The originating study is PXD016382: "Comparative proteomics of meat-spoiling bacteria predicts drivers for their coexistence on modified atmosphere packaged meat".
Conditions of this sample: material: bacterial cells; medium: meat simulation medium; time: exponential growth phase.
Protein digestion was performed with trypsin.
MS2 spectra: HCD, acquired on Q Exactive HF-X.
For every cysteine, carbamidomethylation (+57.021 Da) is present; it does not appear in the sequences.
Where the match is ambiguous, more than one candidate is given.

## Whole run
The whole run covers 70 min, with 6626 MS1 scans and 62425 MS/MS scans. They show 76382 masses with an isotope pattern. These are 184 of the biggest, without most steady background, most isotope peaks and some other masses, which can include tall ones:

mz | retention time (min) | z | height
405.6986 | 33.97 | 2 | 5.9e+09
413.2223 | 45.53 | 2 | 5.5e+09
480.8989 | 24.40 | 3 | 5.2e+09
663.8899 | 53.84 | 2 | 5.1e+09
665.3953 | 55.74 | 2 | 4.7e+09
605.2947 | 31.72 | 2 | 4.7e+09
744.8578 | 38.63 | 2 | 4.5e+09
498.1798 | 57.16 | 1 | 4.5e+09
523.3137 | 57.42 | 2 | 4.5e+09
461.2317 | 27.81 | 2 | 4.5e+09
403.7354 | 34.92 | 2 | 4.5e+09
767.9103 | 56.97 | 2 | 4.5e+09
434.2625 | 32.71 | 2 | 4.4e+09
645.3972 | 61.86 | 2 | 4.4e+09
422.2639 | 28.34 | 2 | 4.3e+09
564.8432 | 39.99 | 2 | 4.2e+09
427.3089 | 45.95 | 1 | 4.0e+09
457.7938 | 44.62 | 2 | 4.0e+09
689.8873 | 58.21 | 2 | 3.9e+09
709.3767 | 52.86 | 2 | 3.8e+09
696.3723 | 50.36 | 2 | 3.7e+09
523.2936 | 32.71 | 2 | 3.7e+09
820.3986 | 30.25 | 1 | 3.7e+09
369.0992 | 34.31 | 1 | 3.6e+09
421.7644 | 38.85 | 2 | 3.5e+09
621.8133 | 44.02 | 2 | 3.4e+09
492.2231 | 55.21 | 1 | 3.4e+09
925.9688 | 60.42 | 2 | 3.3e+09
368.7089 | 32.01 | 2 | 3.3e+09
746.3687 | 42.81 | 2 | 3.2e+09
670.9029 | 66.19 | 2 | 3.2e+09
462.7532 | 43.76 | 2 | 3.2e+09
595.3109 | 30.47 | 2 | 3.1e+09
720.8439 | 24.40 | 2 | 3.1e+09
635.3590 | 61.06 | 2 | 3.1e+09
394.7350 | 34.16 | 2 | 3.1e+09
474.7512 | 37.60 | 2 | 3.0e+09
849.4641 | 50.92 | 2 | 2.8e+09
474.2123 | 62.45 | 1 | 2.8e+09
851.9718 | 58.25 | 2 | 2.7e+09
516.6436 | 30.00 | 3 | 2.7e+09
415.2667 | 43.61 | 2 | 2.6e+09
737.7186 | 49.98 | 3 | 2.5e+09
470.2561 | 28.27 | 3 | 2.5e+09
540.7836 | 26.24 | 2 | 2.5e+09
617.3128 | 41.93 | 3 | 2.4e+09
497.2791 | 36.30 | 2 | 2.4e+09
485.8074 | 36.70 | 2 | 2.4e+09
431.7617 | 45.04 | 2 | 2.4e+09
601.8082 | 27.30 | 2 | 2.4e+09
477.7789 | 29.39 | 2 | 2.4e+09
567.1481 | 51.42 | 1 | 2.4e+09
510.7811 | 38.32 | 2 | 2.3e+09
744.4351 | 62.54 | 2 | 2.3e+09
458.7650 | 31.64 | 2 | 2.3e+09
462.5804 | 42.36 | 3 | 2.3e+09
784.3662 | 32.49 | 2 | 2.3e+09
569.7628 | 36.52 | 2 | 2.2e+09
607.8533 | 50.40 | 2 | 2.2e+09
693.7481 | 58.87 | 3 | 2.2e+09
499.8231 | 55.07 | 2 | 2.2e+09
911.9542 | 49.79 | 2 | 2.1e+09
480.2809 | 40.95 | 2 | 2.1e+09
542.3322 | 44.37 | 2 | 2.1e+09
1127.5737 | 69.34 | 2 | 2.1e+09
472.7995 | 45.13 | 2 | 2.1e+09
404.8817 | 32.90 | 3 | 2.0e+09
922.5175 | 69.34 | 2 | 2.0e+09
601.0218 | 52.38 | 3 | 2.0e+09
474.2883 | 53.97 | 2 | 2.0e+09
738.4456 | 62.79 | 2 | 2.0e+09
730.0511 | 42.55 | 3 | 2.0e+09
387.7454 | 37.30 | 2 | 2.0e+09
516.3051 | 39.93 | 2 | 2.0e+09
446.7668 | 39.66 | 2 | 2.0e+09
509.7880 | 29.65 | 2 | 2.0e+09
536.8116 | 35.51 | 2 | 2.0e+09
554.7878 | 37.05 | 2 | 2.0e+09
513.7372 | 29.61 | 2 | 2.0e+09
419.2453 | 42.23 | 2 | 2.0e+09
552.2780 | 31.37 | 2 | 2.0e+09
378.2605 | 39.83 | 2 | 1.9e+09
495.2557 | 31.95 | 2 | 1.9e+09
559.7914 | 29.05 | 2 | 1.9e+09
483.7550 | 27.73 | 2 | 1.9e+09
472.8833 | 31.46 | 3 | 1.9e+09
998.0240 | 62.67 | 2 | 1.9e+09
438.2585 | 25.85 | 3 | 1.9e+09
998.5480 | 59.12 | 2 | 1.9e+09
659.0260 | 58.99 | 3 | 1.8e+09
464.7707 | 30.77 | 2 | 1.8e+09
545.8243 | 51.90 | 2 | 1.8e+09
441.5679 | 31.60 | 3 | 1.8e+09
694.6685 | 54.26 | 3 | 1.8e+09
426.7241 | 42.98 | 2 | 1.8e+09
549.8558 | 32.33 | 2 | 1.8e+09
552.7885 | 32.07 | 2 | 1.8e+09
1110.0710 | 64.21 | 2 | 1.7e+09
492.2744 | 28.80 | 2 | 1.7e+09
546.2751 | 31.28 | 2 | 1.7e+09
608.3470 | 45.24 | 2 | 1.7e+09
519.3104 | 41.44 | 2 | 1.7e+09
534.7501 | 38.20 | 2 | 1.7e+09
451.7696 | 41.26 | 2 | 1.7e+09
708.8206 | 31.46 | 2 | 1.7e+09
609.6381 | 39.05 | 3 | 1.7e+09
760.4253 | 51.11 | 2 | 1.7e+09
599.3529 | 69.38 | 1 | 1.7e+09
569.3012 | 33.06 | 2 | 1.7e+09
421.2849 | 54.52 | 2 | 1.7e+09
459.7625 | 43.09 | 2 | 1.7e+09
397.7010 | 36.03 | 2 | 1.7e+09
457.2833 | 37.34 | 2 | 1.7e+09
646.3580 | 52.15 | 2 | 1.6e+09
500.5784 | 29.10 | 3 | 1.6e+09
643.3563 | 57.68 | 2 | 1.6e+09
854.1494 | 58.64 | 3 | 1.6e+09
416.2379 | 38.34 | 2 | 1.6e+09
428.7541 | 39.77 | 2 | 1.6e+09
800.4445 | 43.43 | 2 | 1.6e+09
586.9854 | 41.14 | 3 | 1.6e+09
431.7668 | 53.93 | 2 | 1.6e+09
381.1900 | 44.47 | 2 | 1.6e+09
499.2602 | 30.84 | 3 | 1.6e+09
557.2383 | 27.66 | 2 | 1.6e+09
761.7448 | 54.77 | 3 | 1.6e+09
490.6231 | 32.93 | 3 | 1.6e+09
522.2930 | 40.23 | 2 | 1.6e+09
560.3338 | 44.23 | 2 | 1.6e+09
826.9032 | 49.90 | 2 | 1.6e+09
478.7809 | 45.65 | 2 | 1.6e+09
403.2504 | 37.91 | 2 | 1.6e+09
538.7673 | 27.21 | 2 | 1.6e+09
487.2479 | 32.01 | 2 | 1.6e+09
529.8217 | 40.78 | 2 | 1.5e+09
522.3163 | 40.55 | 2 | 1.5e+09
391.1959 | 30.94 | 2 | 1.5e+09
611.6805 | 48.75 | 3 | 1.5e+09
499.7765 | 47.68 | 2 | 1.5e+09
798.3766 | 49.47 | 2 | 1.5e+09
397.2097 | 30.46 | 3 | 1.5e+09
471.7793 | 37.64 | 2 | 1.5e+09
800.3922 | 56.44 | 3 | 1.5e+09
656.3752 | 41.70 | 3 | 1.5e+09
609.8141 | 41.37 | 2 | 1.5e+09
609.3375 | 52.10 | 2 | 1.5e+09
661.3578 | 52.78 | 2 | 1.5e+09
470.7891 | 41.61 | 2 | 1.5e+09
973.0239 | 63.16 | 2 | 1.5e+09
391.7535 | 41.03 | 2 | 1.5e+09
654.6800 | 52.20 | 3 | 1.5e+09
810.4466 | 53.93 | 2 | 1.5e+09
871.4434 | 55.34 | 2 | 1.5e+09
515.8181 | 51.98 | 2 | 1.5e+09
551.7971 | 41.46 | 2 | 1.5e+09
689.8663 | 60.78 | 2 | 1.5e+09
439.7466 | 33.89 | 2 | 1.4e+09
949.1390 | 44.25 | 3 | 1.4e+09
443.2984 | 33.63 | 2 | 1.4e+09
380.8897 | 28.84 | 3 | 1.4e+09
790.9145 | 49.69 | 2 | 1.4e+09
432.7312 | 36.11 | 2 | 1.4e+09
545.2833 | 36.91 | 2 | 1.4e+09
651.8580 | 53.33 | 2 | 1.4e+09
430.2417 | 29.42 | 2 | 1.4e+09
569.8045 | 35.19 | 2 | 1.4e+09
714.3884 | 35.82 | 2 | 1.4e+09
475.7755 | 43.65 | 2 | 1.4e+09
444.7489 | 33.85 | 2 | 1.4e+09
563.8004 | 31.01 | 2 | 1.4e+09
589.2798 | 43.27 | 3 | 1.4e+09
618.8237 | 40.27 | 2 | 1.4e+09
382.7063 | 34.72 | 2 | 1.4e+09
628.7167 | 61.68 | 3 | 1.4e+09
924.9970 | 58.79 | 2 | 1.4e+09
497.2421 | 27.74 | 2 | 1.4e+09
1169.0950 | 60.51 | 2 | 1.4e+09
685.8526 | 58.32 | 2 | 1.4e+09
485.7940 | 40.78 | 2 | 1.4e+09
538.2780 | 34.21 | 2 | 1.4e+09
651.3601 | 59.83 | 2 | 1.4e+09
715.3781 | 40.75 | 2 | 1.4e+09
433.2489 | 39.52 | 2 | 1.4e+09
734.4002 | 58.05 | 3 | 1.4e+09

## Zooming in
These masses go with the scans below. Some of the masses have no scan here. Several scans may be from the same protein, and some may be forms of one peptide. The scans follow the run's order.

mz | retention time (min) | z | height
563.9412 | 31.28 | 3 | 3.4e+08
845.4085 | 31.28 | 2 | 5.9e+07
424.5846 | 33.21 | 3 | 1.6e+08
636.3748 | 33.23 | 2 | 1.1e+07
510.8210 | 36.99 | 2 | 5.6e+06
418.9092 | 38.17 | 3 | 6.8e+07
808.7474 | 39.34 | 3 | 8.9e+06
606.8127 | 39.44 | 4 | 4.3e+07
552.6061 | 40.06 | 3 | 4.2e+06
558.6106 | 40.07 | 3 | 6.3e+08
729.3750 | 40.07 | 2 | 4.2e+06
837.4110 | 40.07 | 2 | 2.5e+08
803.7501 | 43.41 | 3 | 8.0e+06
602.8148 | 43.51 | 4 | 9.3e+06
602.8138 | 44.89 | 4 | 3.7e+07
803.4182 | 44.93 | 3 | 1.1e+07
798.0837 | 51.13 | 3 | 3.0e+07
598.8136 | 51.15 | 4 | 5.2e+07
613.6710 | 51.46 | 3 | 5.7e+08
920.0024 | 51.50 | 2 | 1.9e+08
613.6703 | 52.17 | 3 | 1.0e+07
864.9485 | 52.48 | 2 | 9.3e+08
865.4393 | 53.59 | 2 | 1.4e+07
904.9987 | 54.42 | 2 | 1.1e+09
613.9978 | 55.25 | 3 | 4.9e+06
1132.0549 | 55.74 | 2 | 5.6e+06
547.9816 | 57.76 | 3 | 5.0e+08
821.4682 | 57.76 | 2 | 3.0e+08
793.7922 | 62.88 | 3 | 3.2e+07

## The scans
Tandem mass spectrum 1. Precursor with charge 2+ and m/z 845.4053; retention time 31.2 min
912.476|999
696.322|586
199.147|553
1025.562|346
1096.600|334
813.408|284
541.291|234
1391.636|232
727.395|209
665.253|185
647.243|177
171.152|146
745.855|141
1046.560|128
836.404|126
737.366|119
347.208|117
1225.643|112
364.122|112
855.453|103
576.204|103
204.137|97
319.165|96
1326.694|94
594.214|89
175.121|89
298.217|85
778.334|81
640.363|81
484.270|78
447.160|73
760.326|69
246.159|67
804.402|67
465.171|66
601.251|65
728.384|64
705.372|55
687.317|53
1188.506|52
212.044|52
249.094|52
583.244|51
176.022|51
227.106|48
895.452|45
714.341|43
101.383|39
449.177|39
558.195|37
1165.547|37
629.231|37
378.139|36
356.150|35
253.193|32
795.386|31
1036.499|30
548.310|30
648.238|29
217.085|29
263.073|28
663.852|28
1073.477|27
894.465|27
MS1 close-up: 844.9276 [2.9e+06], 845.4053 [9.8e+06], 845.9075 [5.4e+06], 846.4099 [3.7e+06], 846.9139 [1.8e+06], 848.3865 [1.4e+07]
Labelled peaks:
175.121: y1
217.085: b2
246.159: y2
249.094: int M(ox)T
263.073: int DM(ox)
347.208: y3
364.122: b3
378.139: int M(ox)TE
447.160: b4-H2O
449.177: int M(ox)TEA
465.171: b4
484.270: y4
541.291: y5
576.204: b5-H2O
594.214: b5
601.251: b6-CH4SO
640.363: y6
647.243: b6-H2O
663.852: y13++
665.253: b6
705.372: y14-CH4SO++
714.341: b7-CH4SO
727.395: y7
737.366: y14++
760.326: b7-H2O
778.334: b7
813.408: prec-CH4SO++
836.404: prec-H2O++
855.453: y8
894.465: y9-H2O
895.452: y9-NH3
912.476: y9
1025.562: y10
1096.600: y11
1225.643: y12
1326.694: y13
Rank 1: TDM(ox)TEAIGQSVGHTAR
Probability correct: 99%

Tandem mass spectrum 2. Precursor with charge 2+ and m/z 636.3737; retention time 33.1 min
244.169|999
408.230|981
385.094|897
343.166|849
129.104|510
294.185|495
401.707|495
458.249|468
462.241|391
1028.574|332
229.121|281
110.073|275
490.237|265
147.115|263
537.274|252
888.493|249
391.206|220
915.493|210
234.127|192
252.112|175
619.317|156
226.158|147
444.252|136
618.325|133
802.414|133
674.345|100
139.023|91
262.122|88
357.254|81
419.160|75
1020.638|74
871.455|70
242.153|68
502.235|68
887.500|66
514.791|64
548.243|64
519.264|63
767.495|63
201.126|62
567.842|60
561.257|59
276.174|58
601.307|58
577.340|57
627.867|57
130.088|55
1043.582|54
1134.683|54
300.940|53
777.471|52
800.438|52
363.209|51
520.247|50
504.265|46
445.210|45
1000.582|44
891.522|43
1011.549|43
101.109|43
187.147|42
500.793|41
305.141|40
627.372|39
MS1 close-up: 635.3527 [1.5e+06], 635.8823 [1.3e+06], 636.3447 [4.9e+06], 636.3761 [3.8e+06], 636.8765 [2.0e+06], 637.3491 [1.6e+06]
Labelled peaks:
101.109: imm. K
110.073: imm. H
129.104: y1-H2O
130.088: y1-NH3
147.115: y1
226.158: y2-H2O
244.169: y2
252.112: b2
305.141: b3-H2O
357.254: y3
401.707: b7++
458.249: b8++
514.791: b9++
561.257: b5
567.842: y10++
627.372: prec-H2O++
674.345: b6
887.500: a8
915.493: b8
1000.582: a9
1011.549: b9-NH3
1020.638: y9
1028.574: b9
1134.683: y10
Rank 1: HNATHIQIIPK
Probability correct: 99%

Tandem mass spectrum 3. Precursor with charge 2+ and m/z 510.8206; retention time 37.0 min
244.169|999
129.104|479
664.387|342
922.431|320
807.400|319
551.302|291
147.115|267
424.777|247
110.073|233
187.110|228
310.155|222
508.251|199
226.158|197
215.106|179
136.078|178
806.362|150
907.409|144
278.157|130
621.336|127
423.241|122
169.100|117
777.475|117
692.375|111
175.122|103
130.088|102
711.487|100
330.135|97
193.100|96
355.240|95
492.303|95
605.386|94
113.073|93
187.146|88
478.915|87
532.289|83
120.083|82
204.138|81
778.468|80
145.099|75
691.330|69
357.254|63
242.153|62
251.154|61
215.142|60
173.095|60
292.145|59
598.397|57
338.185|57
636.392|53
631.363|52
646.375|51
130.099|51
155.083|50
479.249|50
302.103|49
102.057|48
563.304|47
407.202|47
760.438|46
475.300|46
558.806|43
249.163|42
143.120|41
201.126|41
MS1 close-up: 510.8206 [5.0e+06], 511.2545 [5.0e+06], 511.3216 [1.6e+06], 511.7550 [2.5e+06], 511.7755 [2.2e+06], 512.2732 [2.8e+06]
Compared with scan 2, this peptide measures about 251.11 Da lighter. The peaks in common include scan 2's y1, y2 and y3. Shifted by that mass: that scan's b5 to 310.155 (b3 here), b6 to 423.241 (b4 here), b8 to 664.387 (b6 here), b9 to 777.475 (b7 here).
Labelled peaks:
110.073: imm. H
129.104: y1-H2O
130.088: y1-NH3
145.099: a2
147.115: y1
155.083: b2-H2O
173.095: b2
226.158: y2-H2O
242.153: int IQ
244.169: y2
251.154: int HI
292.145: b3-H2O
310.155: b3
355.240: int IQI
357.254: y3
423.241: b4
424.777: y7++
475.300: y8++
492.303: int HIQI
551.302: b5
598.397: y5
636.392: a6
646.375: b6-H2O
664.387: b6
711.487: y6
777.475: b7
Rank 1: ATHIQIIPK
Probability correct: 99%

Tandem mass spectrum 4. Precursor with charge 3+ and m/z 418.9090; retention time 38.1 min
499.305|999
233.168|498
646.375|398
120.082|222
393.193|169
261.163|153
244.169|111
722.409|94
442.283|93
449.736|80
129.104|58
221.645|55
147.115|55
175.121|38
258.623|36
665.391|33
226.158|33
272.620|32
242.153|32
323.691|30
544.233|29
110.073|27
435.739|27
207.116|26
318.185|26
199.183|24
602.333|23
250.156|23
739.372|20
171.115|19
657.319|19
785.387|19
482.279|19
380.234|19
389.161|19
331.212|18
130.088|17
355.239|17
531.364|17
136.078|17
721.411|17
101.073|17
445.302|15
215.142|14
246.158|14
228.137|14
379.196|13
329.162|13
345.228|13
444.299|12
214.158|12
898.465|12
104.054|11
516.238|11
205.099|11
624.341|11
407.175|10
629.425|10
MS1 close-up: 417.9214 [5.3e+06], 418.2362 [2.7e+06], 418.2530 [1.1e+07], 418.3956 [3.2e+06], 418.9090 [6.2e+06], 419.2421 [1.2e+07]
Against scan 2, the neutral mass is about 17.03 Da lighter. Shared peaks include that scan's y1 and y2. Shifted by that mass, divided by the ion's charge: that scan's b5 to 544.233, b6 to 657.319, b7++ to 393.193, b8 to 898.465, b8++ to 449.736.
Labelled peaks:
101.073: imm. Q
110.073: imm. H
129.104: y1-H2O
130.088: y1-NH3
147.115: y1
226.158: y2-H2O
244.169: y2
272.620: b5++
329.162: b6++
389.161: b4-H2O
393.193: b7++
407.175: b4
449.736: b8++
516.238: a5
544.233: b5
657.319: b6
898.465: b8
Rank 1: HN(-nh3)ATHIQIIPK
Probability correct: 70%

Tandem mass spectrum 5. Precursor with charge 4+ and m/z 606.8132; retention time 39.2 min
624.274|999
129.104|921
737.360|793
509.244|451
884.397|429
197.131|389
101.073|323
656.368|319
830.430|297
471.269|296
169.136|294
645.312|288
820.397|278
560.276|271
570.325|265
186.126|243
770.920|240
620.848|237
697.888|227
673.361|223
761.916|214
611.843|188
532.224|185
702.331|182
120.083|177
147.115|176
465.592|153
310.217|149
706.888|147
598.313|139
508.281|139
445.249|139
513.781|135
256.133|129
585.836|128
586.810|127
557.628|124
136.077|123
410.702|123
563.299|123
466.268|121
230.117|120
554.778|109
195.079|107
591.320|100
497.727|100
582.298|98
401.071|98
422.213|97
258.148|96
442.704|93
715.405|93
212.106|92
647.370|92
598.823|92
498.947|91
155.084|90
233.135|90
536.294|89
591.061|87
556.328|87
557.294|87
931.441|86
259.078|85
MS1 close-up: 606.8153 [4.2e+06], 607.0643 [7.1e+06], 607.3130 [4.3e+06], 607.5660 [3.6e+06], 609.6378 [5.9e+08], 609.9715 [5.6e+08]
Labelled peaks:
101.073: imm. Q
129.104: y1-H2O
147.115: y1
169.136: int PV-CO
186.126: int GK
197.131: int PV
212.106: int TQ-H2O
230.117: int TQ
258.148: y2-NH3
310.217: int PVI
410.702: y7-CH4SO++
422.213: y3
442.704: y7++
445.249: y4-CH4SO
497.727: y8-H2O++
509.244: y4
513.781: b9++
532.224: b4
560.276: y5-CH4SO
563.299: b15+++
570.325: b10++
611.843: b11-H2O++
620.848: b11++
624.274: y5
645.312: b5
656.368: b12++
673.361: y6-CH4SO
697.888: b13-H2O++
702.331: b6
706.888: b13++
737.360: y6
761.916: b14-H2O++
770.920: b14++
820.397: y7-CH4SO
830.430: b7
884.397: y7
Rank 1: KCNELGKPVITATQM(ox)LDSM(ox)QK
Probability correct: 99%

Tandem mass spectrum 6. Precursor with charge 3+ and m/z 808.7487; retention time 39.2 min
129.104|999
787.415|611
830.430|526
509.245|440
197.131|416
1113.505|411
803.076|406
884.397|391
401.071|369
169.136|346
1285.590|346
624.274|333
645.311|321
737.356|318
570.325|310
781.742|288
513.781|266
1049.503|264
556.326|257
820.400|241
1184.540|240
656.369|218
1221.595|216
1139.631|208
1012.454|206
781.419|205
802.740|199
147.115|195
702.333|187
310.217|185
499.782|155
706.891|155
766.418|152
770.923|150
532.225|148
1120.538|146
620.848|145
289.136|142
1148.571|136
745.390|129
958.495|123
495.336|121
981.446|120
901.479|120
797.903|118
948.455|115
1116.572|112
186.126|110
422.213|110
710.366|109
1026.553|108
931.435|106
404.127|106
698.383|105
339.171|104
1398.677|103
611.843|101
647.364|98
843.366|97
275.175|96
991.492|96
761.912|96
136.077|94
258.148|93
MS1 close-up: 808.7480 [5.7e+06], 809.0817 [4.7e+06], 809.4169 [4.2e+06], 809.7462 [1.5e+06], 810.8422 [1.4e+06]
The same neutral mass as scan 5, in a different charge state and at about the same time. Recurring here: scan 5's b13++, b14++, y1, y3, y4, y5, y6 and y7.
Labelled peaks:
129.104: y1-H2O
147.115: y1
169.136: int PV-CO
186.126: int GK
197.131: int PV
258.148: y2-NH3
275.175: y2
289.136: b2
310.217: int PVI
404.127: int CNE
422.213: y3
509.245: y4
513.781: b9++
532.225: b4
570.325: b10++
611.843: b11-H2O++
620.848: b11++
624.274: y5
645.311: b5
647.364: b12-H2O++
656.369: b12++
698.383: b13-NH3++
702.333: b6
706.891: b13++
737.356: y6
761.912: b14-H2O++
770.923: b14++
787.415: prec-CH4SO+++
797.903: y14++
802.740: prec-H2O+++
803.076: prec-NH3+++
820.400: y7-CH4SO
830.430: b7
884.397: y7
948.455: y8-CH4SO
958.495: b17++
1012.454: y8
1026.553: b9
1049.503: y9-CH4SO
1113.505: y9
1116.572: y20-CH4SO++
1120.538: y10-CH4SO
1139.631: b10
1148.571: y20++
1184.540: y10
1221.595: y11-CH4SO
1285.590: y11
1398.677: y12
Rank 1: KCNELGKPVITATQM(ox)LDSM(ox)QK
Probability correct: 99%

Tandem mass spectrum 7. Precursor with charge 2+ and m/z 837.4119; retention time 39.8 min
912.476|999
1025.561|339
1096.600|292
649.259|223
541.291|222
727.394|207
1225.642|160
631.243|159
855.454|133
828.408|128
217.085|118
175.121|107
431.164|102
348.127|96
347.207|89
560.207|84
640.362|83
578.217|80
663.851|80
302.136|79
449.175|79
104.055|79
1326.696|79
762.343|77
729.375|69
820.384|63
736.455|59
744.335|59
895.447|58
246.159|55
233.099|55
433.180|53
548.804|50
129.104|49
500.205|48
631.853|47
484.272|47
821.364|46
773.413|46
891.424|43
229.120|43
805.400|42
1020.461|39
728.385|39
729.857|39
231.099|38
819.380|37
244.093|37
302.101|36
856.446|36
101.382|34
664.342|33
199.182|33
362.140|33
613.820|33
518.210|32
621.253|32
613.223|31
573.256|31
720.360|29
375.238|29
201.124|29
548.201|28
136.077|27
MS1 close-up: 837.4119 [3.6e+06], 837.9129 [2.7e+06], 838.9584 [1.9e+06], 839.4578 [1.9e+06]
Compared with scan 1, the neutral mass is about 15.99 Da lighter. Shared peaks include scan 1's y7, y8, y9, y10, y11, y12, y13 and y13++. Shifted by that mass: that scan's b3 to 348.127, b4 to 449.175, b5 to 578.217, b6 to 649.259, b7 to 762.343.
Labelled peaks:
104.055: imm. M
175.121: y1
217.085: b2
231.099: int TE
233.099: int MT
246.159: y2
302.136: int TEA
347.207: y3
348.127: b3
362.140: int MTE
431.164: b4-H2O
433.180: int MTEA
449.175: b4
484.272: y4
541.291: y5
548.804: y11++
560.207: b5-H2O
578.217: b5
631.243: b6-H2O
640.362: y6
649.259: b6
663.851: y13++
720.360: y14-H2O++
727.394: y7
729.375: y14++
744.335: b7-H2O
762.343: b7
828.408: prec-H2O++
855.454: y8
895.447: y9-NH3
912.476: y9
1025.561: y10
1096.600: y11
1225.642: y12
1326.696: y13
Rank 1: TDMTEAIGQSVGHTAR
Probability correct: 99%

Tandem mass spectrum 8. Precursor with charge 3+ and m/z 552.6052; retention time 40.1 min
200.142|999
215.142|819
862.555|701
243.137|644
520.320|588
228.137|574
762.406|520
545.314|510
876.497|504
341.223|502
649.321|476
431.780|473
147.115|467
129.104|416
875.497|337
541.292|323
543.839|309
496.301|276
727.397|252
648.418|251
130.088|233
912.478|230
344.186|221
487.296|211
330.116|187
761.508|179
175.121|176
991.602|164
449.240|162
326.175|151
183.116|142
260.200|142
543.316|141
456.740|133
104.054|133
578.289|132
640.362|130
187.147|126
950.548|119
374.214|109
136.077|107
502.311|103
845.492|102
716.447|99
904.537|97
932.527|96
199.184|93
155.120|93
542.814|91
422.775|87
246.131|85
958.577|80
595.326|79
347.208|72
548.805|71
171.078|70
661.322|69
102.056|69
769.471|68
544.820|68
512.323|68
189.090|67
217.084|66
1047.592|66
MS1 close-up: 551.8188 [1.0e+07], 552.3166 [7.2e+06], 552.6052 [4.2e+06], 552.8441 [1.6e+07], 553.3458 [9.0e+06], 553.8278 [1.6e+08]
Labelled peaks:
102.056: imm. E
104.054: imm. M
175.121: y1
189.090: a2
217.084: b2
330.116: b3-H2O
347.208: y3
456.740: y9++
541.292: y5
548.805: y11++
640.362: y6
727.397: y7
912.478: y9
Rank 1: TDMT(-h2o)EAIGQSVGHTAR
Probability correct: 20%
Could also be: TDMTE(-h2o)AIGQSVGHTAR (10%)

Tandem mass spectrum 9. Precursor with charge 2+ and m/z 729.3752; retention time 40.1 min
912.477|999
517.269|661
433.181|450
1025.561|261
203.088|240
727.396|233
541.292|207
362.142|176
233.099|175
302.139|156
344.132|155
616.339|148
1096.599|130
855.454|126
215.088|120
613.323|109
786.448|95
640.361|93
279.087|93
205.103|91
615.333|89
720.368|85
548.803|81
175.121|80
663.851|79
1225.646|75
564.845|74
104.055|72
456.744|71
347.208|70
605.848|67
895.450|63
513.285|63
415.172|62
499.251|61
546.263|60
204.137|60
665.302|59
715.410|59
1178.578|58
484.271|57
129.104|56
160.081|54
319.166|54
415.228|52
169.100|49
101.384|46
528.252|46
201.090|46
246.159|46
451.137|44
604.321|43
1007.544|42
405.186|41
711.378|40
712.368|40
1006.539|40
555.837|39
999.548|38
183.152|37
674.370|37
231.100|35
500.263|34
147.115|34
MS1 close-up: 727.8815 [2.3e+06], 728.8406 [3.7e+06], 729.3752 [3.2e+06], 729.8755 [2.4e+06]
Against scan 7, this peptide measures about 216.07 Da lighter. The two peak together, so the shorter may have broken off the longer in the ion source. Recurring here: that scan's y7, y8, y9, y10, y11, y11++, y12 and y13++. Shifted by that mass: that scan's b4 to 233.099 (b2 here), b5 to 362.142 (b3 here), b6 to 433.181 (b4 here), b7 to 546.263 (b5 here).
Labelled peaks:
104.055: imm. M
175.121: y1
201.090: int EA
205.103: a2
215.088: b2-H2O
231.100: int TE
233.099: b2
246.159: y2
302.139: int TEA
344.132: b3-H2O
347.208: y3
362.142: b3
405.186: a4
415.172: b4-H2O
433.181: b4
456.744: y9++
484.271: y4
513.285: y10++
528.252: b5-H2O
541.292: y5
546.263: b5
548.803: y11++
604.321: y12-H2O++
613.323: y12++
640.361: y6
663.851: y13++
720.368: prec-H2O++
727.396: y7
855.454: y8
895.450: y9-NH3
912.477: y9
1007.544: y10-H2O
1025.561: y10
1096.599: y11
1225.646: y12
Rank 1: MTEAIGQSVGHTAR
Probability correct: 99%

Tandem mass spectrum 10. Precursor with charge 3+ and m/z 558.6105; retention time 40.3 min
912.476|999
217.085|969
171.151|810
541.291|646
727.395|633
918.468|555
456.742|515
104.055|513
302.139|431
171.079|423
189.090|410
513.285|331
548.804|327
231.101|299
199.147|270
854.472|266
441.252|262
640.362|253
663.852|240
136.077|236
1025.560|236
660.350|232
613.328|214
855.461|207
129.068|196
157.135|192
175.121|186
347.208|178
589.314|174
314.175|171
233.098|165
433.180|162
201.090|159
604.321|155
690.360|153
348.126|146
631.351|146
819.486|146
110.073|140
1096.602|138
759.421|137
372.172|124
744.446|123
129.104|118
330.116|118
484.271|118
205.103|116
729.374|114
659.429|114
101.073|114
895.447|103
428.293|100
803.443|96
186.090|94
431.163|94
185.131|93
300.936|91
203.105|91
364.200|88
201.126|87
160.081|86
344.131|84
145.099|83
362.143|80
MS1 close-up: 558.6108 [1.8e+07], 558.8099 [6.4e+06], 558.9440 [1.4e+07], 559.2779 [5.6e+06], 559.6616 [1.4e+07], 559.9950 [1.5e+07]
Same neutral mass as scan 7, at another charge and at about the same time. The peaks in common include that scan's y7, y8, y9, y10, y11, y11++, y13++ and y14++.
Labelled peaks:
101.073: imm. Q
104.055: imm. M
110.073: imm. H
157.135: int AI-CO
175.121: y1
185.131: int AI
186.090: int GQ
189.090: a2
201.090: int EA
203.105: int TE-CO
205.103: int MT-CO
217.085: b2
231.101: int TE
233.098: int MT
302.139: int TEA
314.175: int EAI
330.116: b3-H2O
344.131: int MTE-H2O
347.208: y3
348.126: b3
362.143: int MTE
364.200: y7++
431.163: b4-H2O
433.180: int MTEA
456.742: y9++
484.271: y4
513.285: y10++
541.291: y5
548.804: y11++
604.321: y12-H2O++
613.328: y12++
640.362: y6
663.852: y13++
727.395: y7
729.374: y14++
855.461: y8
895.447: y9-NH3
912.476: y9
1025.560: y10
1096.602: y11
Rank 1: TDMTEAIGQSVGHTAR
Probability correct: 99%

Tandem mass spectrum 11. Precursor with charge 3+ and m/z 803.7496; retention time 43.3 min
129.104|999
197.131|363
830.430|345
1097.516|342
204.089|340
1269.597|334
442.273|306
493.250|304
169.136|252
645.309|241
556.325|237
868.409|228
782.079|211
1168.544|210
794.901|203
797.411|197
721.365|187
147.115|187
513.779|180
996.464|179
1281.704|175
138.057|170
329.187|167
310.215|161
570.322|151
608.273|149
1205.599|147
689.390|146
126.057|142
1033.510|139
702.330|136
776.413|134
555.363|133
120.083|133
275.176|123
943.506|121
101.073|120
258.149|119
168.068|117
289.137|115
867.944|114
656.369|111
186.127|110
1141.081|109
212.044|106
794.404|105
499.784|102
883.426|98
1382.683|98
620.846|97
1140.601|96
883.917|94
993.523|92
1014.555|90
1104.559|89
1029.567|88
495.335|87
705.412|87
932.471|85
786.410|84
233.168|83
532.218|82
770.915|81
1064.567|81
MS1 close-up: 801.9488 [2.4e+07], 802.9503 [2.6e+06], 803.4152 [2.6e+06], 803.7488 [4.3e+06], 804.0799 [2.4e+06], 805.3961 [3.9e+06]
Labelled peaks:
101.073: imm. Q
129.104: y1-H2O
147.115: y1
258.149: y2-NH3
275.176: y2
289.137: b2
310.215: int PVI
493.250: y4
513.779: b9++
532.218: b4
570.322: b10++
608.273: y5
620.846: b11++
645.309: b5
656.369: b12++
702.330: b6
721.365: y6
770.915: b14++
782.079: prec-CH4SO+++
797.411: prec-H2O+++
830.430: b7
868.409: y7
996.464: y8
1033.510: y9-CH4SO
1097.516: y9
1168.544: y10
1205.599: y11-CH4SO
1269.597: y11
1382.683: y12
Rank 1: KCNELGKPVITATQM(ox)LDSMQK picked at isotope +1
Probability correct: 99%

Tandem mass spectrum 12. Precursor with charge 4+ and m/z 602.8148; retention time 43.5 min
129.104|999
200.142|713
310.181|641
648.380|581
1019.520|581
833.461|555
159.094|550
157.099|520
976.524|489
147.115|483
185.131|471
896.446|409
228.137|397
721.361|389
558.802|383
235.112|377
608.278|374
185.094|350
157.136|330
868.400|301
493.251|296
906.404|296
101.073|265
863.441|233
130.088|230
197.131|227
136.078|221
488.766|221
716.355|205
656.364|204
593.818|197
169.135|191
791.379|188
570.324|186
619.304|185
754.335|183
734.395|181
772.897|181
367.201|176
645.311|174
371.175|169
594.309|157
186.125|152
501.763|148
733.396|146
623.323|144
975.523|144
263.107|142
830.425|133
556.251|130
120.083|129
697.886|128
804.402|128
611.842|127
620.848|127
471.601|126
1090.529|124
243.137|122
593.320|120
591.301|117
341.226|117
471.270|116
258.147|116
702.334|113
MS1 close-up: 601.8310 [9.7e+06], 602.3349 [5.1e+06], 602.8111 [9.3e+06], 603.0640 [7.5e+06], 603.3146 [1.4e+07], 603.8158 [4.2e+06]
Relative to scan 5, this peptide measures about 15.99 Da lighter. Recurring here: scan 5's b5, b6, b7, b10++, b11++, b12++ and y1. Moved by the same mass: that scan's y4 to 493.251, y5 to 608.278, y6 to 721.361, y7 to 868.400.
Labelled peaks:
101.073: imm. Q
129.104: y1-H2O
130.088: y1-NH3
147.115: y1
258.147: y2-NH3
471.601: b13+++
493.251: y4
570.324: b10++
608.278: y5
611.842: b11-H2O++
620.848: b11++
645.311: b5
656.364: b12++
697.886: b13-H2O++
702.334: b6
721.361: y6
804.402: y7-CH4SO
830.425: b7
868.400: y7
Rank 1: KCNELGKPVITATQM(ox)LDSMQK
Probability correct: 99%

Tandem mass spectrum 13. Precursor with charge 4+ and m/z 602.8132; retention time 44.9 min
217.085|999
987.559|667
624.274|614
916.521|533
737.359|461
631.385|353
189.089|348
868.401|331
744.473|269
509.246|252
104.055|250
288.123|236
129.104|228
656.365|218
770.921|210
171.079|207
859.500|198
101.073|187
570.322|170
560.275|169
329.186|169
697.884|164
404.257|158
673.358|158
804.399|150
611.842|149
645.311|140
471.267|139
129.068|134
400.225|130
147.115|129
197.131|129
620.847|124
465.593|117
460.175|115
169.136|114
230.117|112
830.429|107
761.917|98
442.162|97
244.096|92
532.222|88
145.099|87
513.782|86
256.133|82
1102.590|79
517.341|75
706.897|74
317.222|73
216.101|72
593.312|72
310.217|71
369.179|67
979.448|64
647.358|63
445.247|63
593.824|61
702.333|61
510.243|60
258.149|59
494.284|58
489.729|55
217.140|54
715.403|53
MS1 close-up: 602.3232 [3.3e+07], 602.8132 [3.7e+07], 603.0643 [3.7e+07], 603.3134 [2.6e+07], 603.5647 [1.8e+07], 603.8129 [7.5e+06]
The same precursor as scan 12. A modification may sit on another residue here, which would move the fragments between the two sites. Recurring here: scan 12's b5, b6, b7, b10++, b11++, b12++, y1 and y7.
Labelled peaks:
101.073: imm. Q
104.055: imm. M
129.104: y1-H2O
147.115: y1
258.149: y2-NH3
310.217: int PVI
445.247: y4-CH4SO
489.729: y8-H2O++
509.246: y4
513.782: b9++
532.222: b4
560.275: y5-CH4SO
570.322: b10++
611.842: b11-H2O++
620.847: b11++
624.274: y5
645.311: b5
647.358: b12-H2O++
656.365: b12++
673.358: y6-CH4SO
697.884: b13-H2O++
702.333: b6
706.897: b13++
737.359: y6
761.917: b14-H2O++
770.921: b14++
804.399: y7-CH4SO
830.429: b7
868.401: y7
Rank 1: KCNELGKPVITATQMLDSM(ox)QK
Probability correct: 99%

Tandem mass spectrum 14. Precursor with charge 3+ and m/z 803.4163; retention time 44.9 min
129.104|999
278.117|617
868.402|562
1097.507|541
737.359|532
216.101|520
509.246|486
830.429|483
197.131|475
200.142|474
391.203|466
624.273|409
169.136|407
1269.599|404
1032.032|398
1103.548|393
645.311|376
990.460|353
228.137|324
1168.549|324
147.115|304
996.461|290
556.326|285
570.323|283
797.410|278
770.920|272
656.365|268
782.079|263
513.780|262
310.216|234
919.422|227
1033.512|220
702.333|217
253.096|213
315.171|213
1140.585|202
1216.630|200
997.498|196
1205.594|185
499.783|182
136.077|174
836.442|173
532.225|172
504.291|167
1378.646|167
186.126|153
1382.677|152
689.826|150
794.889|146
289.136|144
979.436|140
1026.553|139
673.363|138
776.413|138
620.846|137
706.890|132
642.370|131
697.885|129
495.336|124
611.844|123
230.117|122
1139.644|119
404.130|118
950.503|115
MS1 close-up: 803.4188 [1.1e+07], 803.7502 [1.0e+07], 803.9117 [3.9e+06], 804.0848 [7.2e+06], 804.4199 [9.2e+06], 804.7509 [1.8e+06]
The same neutral mass as scan 12, at another charge. A modification may sit on another residue here, which would move the fragments between the two sites. Recurring here: scan 12's b5, b6, b7, b10++, b11++, b12++, y1 and y7.
Labelled peaks:
129.104: y1-H2O
147.115: y1
169.136: int PV-CO
186.126: int GK
197.131: int PV
230.117: int TQ
289.136: b2
310.216: int PVI
404.130: int CNE
509.246: y4
513.780: b9++
532.225: b4
570.323: b10++
611.844: b11-H2O++
620.846: b11++
624.273: y5
645.311: b5
656.365: b12++
673.363: y6-CH4SO
697.885: b13-H2O++
702.333: b6
706.890: b13++
737.359: y6
770.920: b14++
782.079: prec-CH4SO+++
797.410: prec-H2O+++
830.429: b7
836.442: b15++
868.402: y7
950.503: b17++
979.436: y8-NH3
996.461: y8
1026.553: b9
1033.512: y9-CH4SO
1097.507: y9
1139.644: b10
1168.549: y10
1205.594: y11-CH4SO
1269.599: y11
1382.677: y12
Rank 1: KCNELGKPVITATQMLDSM(ox)QK
Probability correct: 99%

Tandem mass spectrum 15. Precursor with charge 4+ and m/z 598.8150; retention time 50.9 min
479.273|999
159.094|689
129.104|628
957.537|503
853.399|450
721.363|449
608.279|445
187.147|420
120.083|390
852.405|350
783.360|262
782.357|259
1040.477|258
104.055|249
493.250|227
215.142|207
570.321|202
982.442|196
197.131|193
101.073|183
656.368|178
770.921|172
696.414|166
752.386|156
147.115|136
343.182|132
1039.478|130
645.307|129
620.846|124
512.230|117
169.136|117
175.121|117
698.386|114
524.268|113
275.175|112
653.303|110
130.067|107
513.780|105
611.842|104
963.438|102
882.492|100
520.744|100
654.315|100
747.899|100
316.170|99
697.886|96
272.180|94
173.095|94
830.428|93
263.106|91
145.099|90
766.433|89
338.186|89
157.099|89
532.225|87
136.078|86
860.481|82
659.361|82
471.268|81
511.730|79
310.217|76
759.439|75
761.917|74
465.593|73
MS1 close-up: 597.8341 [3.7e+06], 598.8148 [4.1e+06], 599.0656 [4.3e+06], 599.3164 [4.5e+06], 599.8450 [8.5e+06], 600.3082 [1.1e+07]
Compared with scan 13, the neutral mass is about 15.99 Da lighter. Recurring here: that scan's b5, b7, b9++, b10++, b11++, b12++, b14++ and y1. Shifted by that mass: scan 13's y4 to 493.250, y5 to 608.279, y6 to 721.363, y7 to 852.405.
Labelled peaks:
101.073: imm. Q
104.055: imm. M
129.104: y1-H2O
147.115: y1
275.175: y2
310.217: int PVI
493.250: y4
513.780: b9++
532.225: b4
570.321: b10++
608.279: y5
611.842: b11-H2O++
620.846: b11++
645.307: b5
656.368: b12++
697.886: b13-H2O++
698.386: b13-H2O++ iso1
721.363: y6
761.917: b14-H2O++
770.921: b14++
830.428: b7
852.405: y7
963.438: y8-NH3
Rank 1: KCNELGKPVITATQMLDSMQK
Probability correct: 99%

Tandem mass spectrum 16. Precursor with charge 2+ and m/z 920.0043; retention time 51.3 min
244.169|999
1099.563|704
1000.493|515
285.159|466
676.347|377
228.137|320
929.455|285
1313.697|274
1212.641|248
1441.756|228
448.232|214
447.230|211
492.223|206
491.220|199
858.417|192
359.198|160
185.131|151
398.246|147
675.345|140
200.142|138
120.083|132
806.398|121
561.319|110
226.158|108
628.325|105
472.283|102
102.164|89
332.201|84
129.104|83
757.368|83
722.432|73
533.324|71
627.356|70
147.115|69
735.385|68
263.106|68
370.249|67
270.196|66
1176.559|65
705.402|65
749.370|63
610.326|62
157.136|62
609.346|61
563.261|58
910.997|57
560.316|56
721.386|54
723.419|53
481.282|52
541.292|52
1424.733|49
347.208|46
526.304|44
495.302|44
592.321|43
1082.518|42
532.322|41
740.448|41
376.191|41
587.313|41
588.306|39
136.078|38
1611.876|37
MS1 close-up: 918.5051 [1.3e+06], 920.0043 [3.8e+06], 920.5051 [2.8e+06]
Labelled peaks:
200.142: a2
228.137: b2
285.159: b3
347.208: y3
370.249: a4
398.246: b4
526.304: b5
541.292: y5
609.346: b6-H2O
610.326: b6-NH3
627.356: b6
628.325: y6
721.386: y14++
722.432: b7-H2O
723.419: b7-NH3
757.368: y7
858.417: y8
910.997: prec-H2O++
929.455: y9
1000.493: y10
1099.563: y11
1212.641: y12
1313.697: y13
1424.733: y14-NH3
1441.756: y14
1611.876: y16
Rank 1: NLGIQTIVAATESGHTAR
Probability correct: 99%

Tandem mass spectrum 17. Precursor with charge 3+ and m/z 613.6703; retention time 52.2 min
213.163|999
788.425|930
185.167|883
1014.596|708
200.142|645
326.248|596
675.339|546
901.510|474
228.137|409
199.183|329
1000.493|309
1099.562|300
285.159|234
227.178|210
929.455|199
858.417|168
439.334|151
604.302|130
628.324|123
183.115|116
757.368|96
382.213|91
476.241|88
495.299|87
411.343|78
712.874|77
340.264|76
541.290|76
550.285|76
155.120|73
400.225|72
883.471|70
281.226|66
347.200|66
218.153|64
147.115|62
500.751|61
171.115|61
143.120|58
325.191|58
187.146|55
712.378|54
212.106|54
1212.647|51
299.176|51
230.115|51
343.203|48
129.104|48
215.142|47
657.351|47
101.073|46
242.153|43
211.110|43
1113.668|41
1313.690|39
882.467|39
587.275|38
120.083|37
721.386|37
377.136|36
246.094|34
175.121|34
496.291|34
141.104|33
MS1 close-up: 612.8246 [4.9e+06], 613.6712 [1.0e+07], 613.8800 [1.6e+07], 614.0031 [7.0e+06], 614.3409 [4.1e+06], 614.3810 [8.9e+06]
Same neutral mass as scan 16, at another charge. Shared peaks include that scan's y7, y8, y9, y10, y11, y12, y13 and y14++.
Labelled peaks:
101.073: imm. Q
175.121: y1
200.142: a2
211.110: b2-NH3
228.137: b2
242.153: int VAA
285.159: b3
299.176: int GIQ
325.191: int IQT-H2O
343.203: int IQT
400.225: int GIQT
500.751: y10++
541.290: y5
550.285: y11++
628.324: y6
657.351: y13++
712.378: y14-H2O++
712.874: y14-NH3++
721.386: y14++
757.368: y7
788.425: b16-H2O++
858.417: y8
929.455: y9
1000.493: y10
1099.562: y11
1212.647: y12
1313.690: y13
Rank 1: NLGIQTIVAATESGHTAR
Probability correct: 99%
Likely interfering peptide: LVLILAQEEAK [z=2] - y1 147.115, b2 213.163, y2 218.153, b3 326.248, b4 439.334, y4 476.241, y5 604.302, y6 675.339, y8 901.510, y9 1014.596, y10 1113.668

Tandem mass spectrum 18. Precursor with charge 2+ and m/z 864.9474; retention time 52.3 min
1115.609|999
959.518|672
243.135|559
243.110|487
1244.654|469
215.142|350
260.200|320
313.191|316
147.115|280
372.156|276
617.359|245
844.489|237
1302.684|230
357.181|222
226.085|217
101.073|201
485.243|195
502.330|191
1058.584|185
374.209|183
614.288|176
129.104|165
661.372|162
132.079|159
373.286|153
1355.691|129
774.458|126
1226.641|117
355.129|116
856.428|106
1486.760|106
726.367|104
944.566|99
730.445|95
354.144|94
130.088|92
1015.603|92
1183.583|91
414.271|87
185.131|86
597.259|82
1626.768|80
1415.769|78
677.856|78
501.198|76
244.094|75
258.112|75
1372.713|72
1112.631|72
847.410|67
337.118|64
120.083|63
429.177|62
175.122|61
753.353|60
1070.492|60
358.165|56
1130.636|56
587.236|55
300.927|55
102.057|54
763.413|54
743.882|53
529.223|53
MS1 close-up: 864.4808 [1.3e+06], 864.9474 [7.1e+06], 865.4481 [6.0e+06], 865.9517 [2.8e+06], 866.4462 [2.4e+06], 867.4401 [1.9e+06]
Labelled peaks:
101.073: imm. Q
102.057: imm. E
129.104: y1-H2O
130.088: y1-NH3
147.115: y1
215.142: a2
226.085: int EN-H2O
243.110: int NQ
243.135: b2
244.094: int EN
258.112: int QE
260.200: y2
354.144: int ENQ-H2O
357.181: b3
358.165: int IDE
372.156: int ENQ
373.286: y3
429.177: int NQEG
485.243: b4
501.198: int ENQE
502.330: y4
597.259: b5-NH3
614.288: b5
617.359: y5
677.856: y12-H2O++
730.445: y6
743.882: y13++
753.353: b7-NH3
844.489: y7
856.428: prec-NH3++
959.518: y8
1058.584: y9
1115.609: y10
1226.641: y11-H2O
1244.654: y11
1355.691: y12-NH3
1372.713: y12
1486.760: y13
Rank 1: IENQEGVDNIDEILK
Probability correct: 99%

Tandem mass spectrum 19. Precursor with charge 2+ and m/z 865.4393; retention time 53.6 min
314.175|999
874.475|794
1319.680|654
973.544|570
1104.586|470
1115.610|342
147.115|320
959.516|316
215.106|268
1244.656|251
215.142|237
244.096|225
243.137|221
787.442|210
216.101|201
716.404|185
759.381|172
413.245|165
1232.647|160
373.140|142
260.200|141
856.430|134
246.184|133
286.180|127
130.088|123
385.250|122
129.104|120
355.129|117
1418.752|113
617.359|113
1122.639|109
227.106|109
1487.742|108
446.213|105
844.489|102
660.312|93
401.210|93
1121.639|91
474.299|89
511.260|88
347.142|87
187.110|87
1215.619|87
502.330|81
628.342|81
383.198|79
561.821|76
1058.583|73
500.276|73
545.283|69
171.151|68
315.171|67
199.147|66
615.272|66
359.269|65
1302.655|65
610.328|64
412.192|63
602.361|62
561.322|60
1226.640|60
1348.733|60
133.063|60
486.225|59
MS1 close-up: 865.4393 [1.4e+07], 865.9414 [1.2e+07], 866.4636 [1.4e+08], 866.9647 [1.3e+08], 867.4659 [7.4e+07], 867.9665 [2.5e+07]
Against scan 18, the neutral mass is about 0.98 Da heavier. Recurring here: scan 18's y2, y4, y5, y7, y8, y9, y10 and y11. Moved by the same mass: scan 18's b4 to 486.225, b5 to 615.272, y13 to 1487.742.
Labelled peaks:
129.104: y1-H2O
130.088: y1-NH3
147.115: y1
215.142: a2
243.137: b2
260.200: y2
355.129: int EN(deam)Q-H2O
373.140: int EN(deam)Q
486.225: b4
502.330: y4
615.272: b5
617.359: y5
844.489: y7
856.430: prec-H2O++
959.516: y8
1058.583: y9
1115.610: y10
1226.640: y11-H2O
1244.656: y11
1487.742: y13
Rank 1: IEN(deam)QEGVDNIDEILK
Probability correct: 90%
Could also be: IENQ(deam)EGVDNIDEILK (10%)

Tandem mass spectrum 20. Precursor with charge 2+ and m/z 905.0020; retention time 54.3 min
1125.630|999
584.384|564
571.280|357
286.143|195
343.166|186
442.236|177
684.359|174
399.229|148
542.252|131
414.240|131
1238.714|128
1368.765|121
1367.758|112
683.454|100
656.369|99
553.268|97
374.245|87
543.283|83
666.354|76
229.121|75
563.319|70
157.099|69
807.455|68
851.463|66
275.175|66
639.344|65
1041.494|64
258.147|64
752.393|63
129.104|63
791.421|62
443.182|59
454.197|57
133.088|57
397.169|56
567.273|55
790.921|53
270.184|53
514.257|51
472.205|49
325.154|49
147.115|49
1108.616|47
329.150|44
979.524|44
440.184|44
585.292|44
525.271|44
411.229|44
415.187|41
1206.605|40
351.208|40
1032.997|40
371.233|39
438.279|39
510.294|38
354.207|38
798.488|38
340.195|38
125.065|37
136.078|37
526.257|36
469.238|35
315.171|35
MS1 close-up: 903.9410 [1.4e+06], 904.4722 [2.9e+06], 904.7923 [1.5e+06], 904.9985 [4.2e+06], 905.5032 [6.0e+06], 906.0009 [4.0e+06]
Labelled peaks:
129.104: y1-H2O
147.115: y1
157.099: int GV
229.121: int DL
258.147: a3
270.184: int LGV
275.175: y2
286.143: b3
315.171: a4
325.154: b4-H2O
343.166: b4
374.245: y3
399.229: int LGVE
414.240: a5
438.279: int PIVQ
442.236: b5
443.182: int PTED
542.252: int PTEDV
543.283: a6
553.268: b6-H2O
563.319: y10++
571.280: b6
584.384: y5
656.369: a7
666.354: b7-H2O
683.454: y6
684.359: b7
798.488: y7
1125.630: y10
1238.714: y11
1367.758: y12
1368.765: y12 iso1
Rank 1: GDLGVEIPTEDVPIVQK
Probability correct: 99%

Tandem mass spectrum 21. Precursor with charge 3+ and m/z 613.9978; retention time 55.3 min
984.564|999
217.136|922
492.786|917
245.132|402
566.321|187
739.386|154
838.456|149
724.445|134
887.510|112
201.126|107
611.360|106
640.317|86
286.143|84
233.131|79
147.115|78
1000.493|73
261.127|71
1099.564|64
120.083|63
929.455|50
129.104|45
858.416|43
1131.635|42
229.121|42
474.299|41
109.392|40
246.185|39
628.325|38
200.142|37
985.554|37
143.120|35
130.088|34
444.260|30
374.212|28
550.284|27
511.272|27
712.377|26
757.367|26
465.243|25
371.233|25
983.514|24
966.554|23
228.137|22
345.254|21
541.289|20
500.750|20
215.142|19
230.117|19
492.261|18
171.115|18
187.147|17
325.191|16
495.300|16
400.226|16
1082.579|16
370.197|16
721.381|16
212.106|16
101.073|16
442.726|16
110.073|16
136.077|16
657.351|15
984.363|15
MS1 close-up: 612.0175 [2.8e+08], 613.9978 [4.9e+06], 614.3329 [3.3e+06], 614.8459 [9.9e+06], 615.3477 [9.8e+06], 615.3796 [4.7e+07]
Against scan 16, this peptide measures about 0.98 Da heavier. The peaks in common include that scan's y5, y6, y7, y8, y9, y10, y11 and y14++. Shifted by that mass: that scan's b2 to 229.121, b3 to 286.143.
Labelled peaks:
101.073: imm. Q
110.073: imm. H
201.126: a2
229.121: b2
286.143: b3
500.750: y10++
541.289: y5
550.284: y11++
628.325: y6
657.351: y13++
712.377: y14-H2O++
721.381: y14++
757.367: y7
858.416: y8
929.455: y9
1000.493: y10
1099.564: y11
Rank 1: N(deam)LGIQTIVAATESGHTAR
Probability correct: 85%

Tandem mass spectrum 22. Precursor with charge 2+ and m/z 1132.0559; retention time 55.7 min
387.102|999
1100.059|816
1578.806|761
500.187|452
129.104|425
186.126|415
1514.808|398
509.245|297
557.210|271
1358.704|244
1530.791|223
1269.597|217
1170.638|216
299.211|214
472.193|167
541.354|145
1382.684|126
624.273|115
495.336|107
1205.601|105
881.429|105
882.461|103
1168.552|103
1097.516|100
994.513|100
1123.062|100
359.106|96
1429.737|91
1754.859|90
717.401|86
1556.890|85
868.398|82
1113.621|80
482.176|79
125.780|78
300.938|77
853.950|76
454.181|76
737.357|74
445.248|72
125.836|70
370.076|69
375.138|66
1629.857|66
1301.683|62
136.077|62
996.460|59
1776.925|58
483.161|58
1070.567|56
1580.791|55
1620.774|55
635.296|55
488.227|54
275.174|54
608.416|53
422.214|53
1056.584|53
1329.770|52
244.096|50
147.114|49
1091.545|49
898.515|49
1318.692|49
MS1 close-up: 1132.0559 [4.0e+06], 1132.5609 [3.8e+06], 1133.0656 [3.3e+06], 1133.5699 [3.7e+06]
Compared with scan 13, the neutral mass is about 145.13 Da lighter. Recurring here: scan 13's y1, y4, y5, y6 and y7. Shifted by that mass: that scan's b4 to 387.102 (b3 here), b5 to 500.187 (b4 here), b6 to 557.210 (b5 here).
Labelled peaks:
129.104: y1-H2O
147.114: y1
186.126: int GK
275.174: y2
299.211: int LGK
359.106: a3
370.076: b3-NH3
387.102: b3
422.214: y3
445.248: y4-CH4SO
472.193: a4
482.176: b4-H2O
483.161: b4-NH3
488.227: int QMLD
500.187: b4
509.245: y4
557.210: b5
624.273: y5
635.296: y11++
737.357: y6
853.950: y15++
868.398: y7
881.429: b8
882.461: y16++
994.513: b9
996.460: y8
1097.516: y9
1100.059: prec-CH4SO++
1168.552: y10
1205.601: y11-CH4SO
1269.597: y11
1382.684: y12
1514.808: y14-CH4SO
1578.806: y14
1754.859: b16
Rank 1: CN(-nh3)ELGKPVITATQMLDSM(ox)QK
Probability correct: 75%

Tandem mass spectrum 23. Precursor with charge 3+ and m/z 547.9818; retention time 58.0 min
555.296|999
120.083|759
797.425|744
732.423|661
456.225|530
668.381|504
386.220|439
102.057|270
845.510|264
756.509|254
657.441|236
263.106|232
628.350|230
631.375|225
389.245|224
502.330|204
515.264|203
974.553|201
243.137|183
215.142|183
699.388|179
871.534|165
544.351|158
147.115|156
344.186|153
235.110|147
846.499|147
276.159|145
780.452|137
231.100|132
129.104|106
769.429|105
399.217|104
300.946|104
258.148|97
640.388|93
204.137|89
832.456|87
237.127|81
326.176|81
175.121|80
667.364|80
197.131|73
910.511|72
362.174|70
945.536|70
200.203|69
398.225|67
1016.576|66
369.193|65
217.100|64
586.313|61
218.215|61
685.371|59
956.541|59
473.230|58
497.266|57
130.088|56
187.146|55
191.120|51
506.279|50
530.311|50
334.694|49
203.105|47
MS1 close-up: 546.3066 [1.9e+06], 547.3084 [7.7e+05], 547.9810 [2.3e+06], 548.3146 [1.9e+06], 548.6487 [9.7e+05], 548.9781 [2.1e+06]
Labelled peaks:
102.057: imm. E
129.104: y1-H2O
130.088: y1-NH3
147.115: y1
187.146: int IT-CO
197.131: int IT-H2O
203.105: int TE-CO
215.142: int IT
231.100: int TE
243.137: int LE
258.148: y2-H2O
276.159: y2
326.176: int EIT-H2O
334.694: b6++
344.186: int EIT
389.245: y3
399.217: b7++
456.225: b4
473.230: int EITE
502.330: y4
506.279: b9++
555.296: b5
631.375: y5
640.388: a6
668.381: b6
732.423: y6
769.429: a7
797.425: b7
845.510: y7
910.511: b8
956.541: y8-H2O
974.553: y8
Rank 1: RPSDVLEITEILEK
Probability correct: 99%

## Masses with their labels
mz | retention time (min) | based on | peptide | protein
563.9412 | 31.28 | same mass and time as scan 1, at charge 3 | TDM(ox)TEAIGQSVGHTAR | pyk
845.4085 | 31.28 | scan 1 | TDM(ox)TEAIGQSVGHTAR | pyk
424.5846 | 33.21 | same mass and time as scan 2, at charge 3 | HNATHIQIIPK | pyk
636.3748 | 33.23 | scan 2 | HNATHIQIIPK | pyk
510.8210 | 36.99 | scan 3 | ATHIQIIPK | pyk
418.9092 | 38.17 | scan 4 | HN(-nh3)ATHIQIIPK (uncertain) | pyk, if the peptide is right
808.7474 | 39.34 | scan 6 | KCNELGKPVITATQM(ox)LDSM(ox)QK | pyk
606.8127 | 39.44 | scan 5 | KCNELGKPVITATQM(ox)LDSM(ox)QK | pyk
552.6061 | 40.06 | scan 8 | TDMT(-h2o)EAIGQSVGHTAR (only a guess) | pyk, if the peptide is right
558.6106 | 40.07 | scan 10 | TDMTEAIGQSVGHTAR | pyk
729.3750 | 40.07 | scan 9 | MTEAIGQSVGHTAR | pyk
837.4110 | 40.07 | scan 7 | TDMTEAIGQSVGHTAR | pyk
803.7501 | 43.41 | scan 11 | KCNELGKPVITATQM(ox)LDSMQK picked at isotope +1 | pyk
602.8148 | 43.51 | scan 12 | KCNELGKPVITATQM(ox)LDSMQK | pyk
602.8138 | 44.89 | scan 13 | KCNELGKPVITATQMLDSM(ox)QK | pyk
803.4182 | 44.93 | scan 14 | KCNELGKPVITATQMLDSM(ox)QK | pyk
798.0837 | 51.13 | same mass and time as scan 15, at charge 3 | KCNELGKPVITATQMLDSMQK | pyk
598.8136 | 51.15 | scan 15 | KCNELGKPVITATQMLDSMQK | pyk
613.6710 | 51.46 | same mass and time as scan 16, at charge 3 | NLGIQTIVAATESGHTAR | pyk
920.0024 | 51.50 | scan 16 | NLGIQTIVAATESGHTAR | pyk
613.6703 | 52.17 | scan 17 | NLGIQTIVAATESGHTAR | pyk
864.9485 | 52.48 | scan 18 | IENQEGVDNIDEILK | pyk
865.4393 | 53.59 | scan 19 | IEN(deam)QEGVDNIDEILK (site uncertain) | pyk
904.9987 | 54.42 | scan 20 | GDLGVEIPTEDVPIVQK | pyk
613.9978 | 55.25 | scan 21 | N(deam)LGIQTIVAATESGHTAR | pyk
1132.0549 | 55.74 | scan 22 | CN(-nh3)ELGKPVITATQMLDSM(ox)QK (uncertain) | pyk, if the peptide is right
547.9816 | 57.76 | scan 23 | RPSDVLEITEILEK | pyk
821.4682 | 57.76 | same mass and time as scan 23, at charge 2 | RPSDVLEITEILEK | pyk
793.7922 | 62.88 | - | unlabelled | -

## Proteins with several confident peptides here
- Scans 1, 2, 3, 5, 6, 7, 9, 10, 11, 12, 13, 14, 15, 16, 17, 18, 19, 20, 21 and 23: 9 peptides of Pyruvate kinase (pyk, A0AAW9JYQ7). These scans cover residues 196-235, 245-261, 266-286 and 353-386 of its 585 residues. Scans 4, 8 and 22 may belong here too.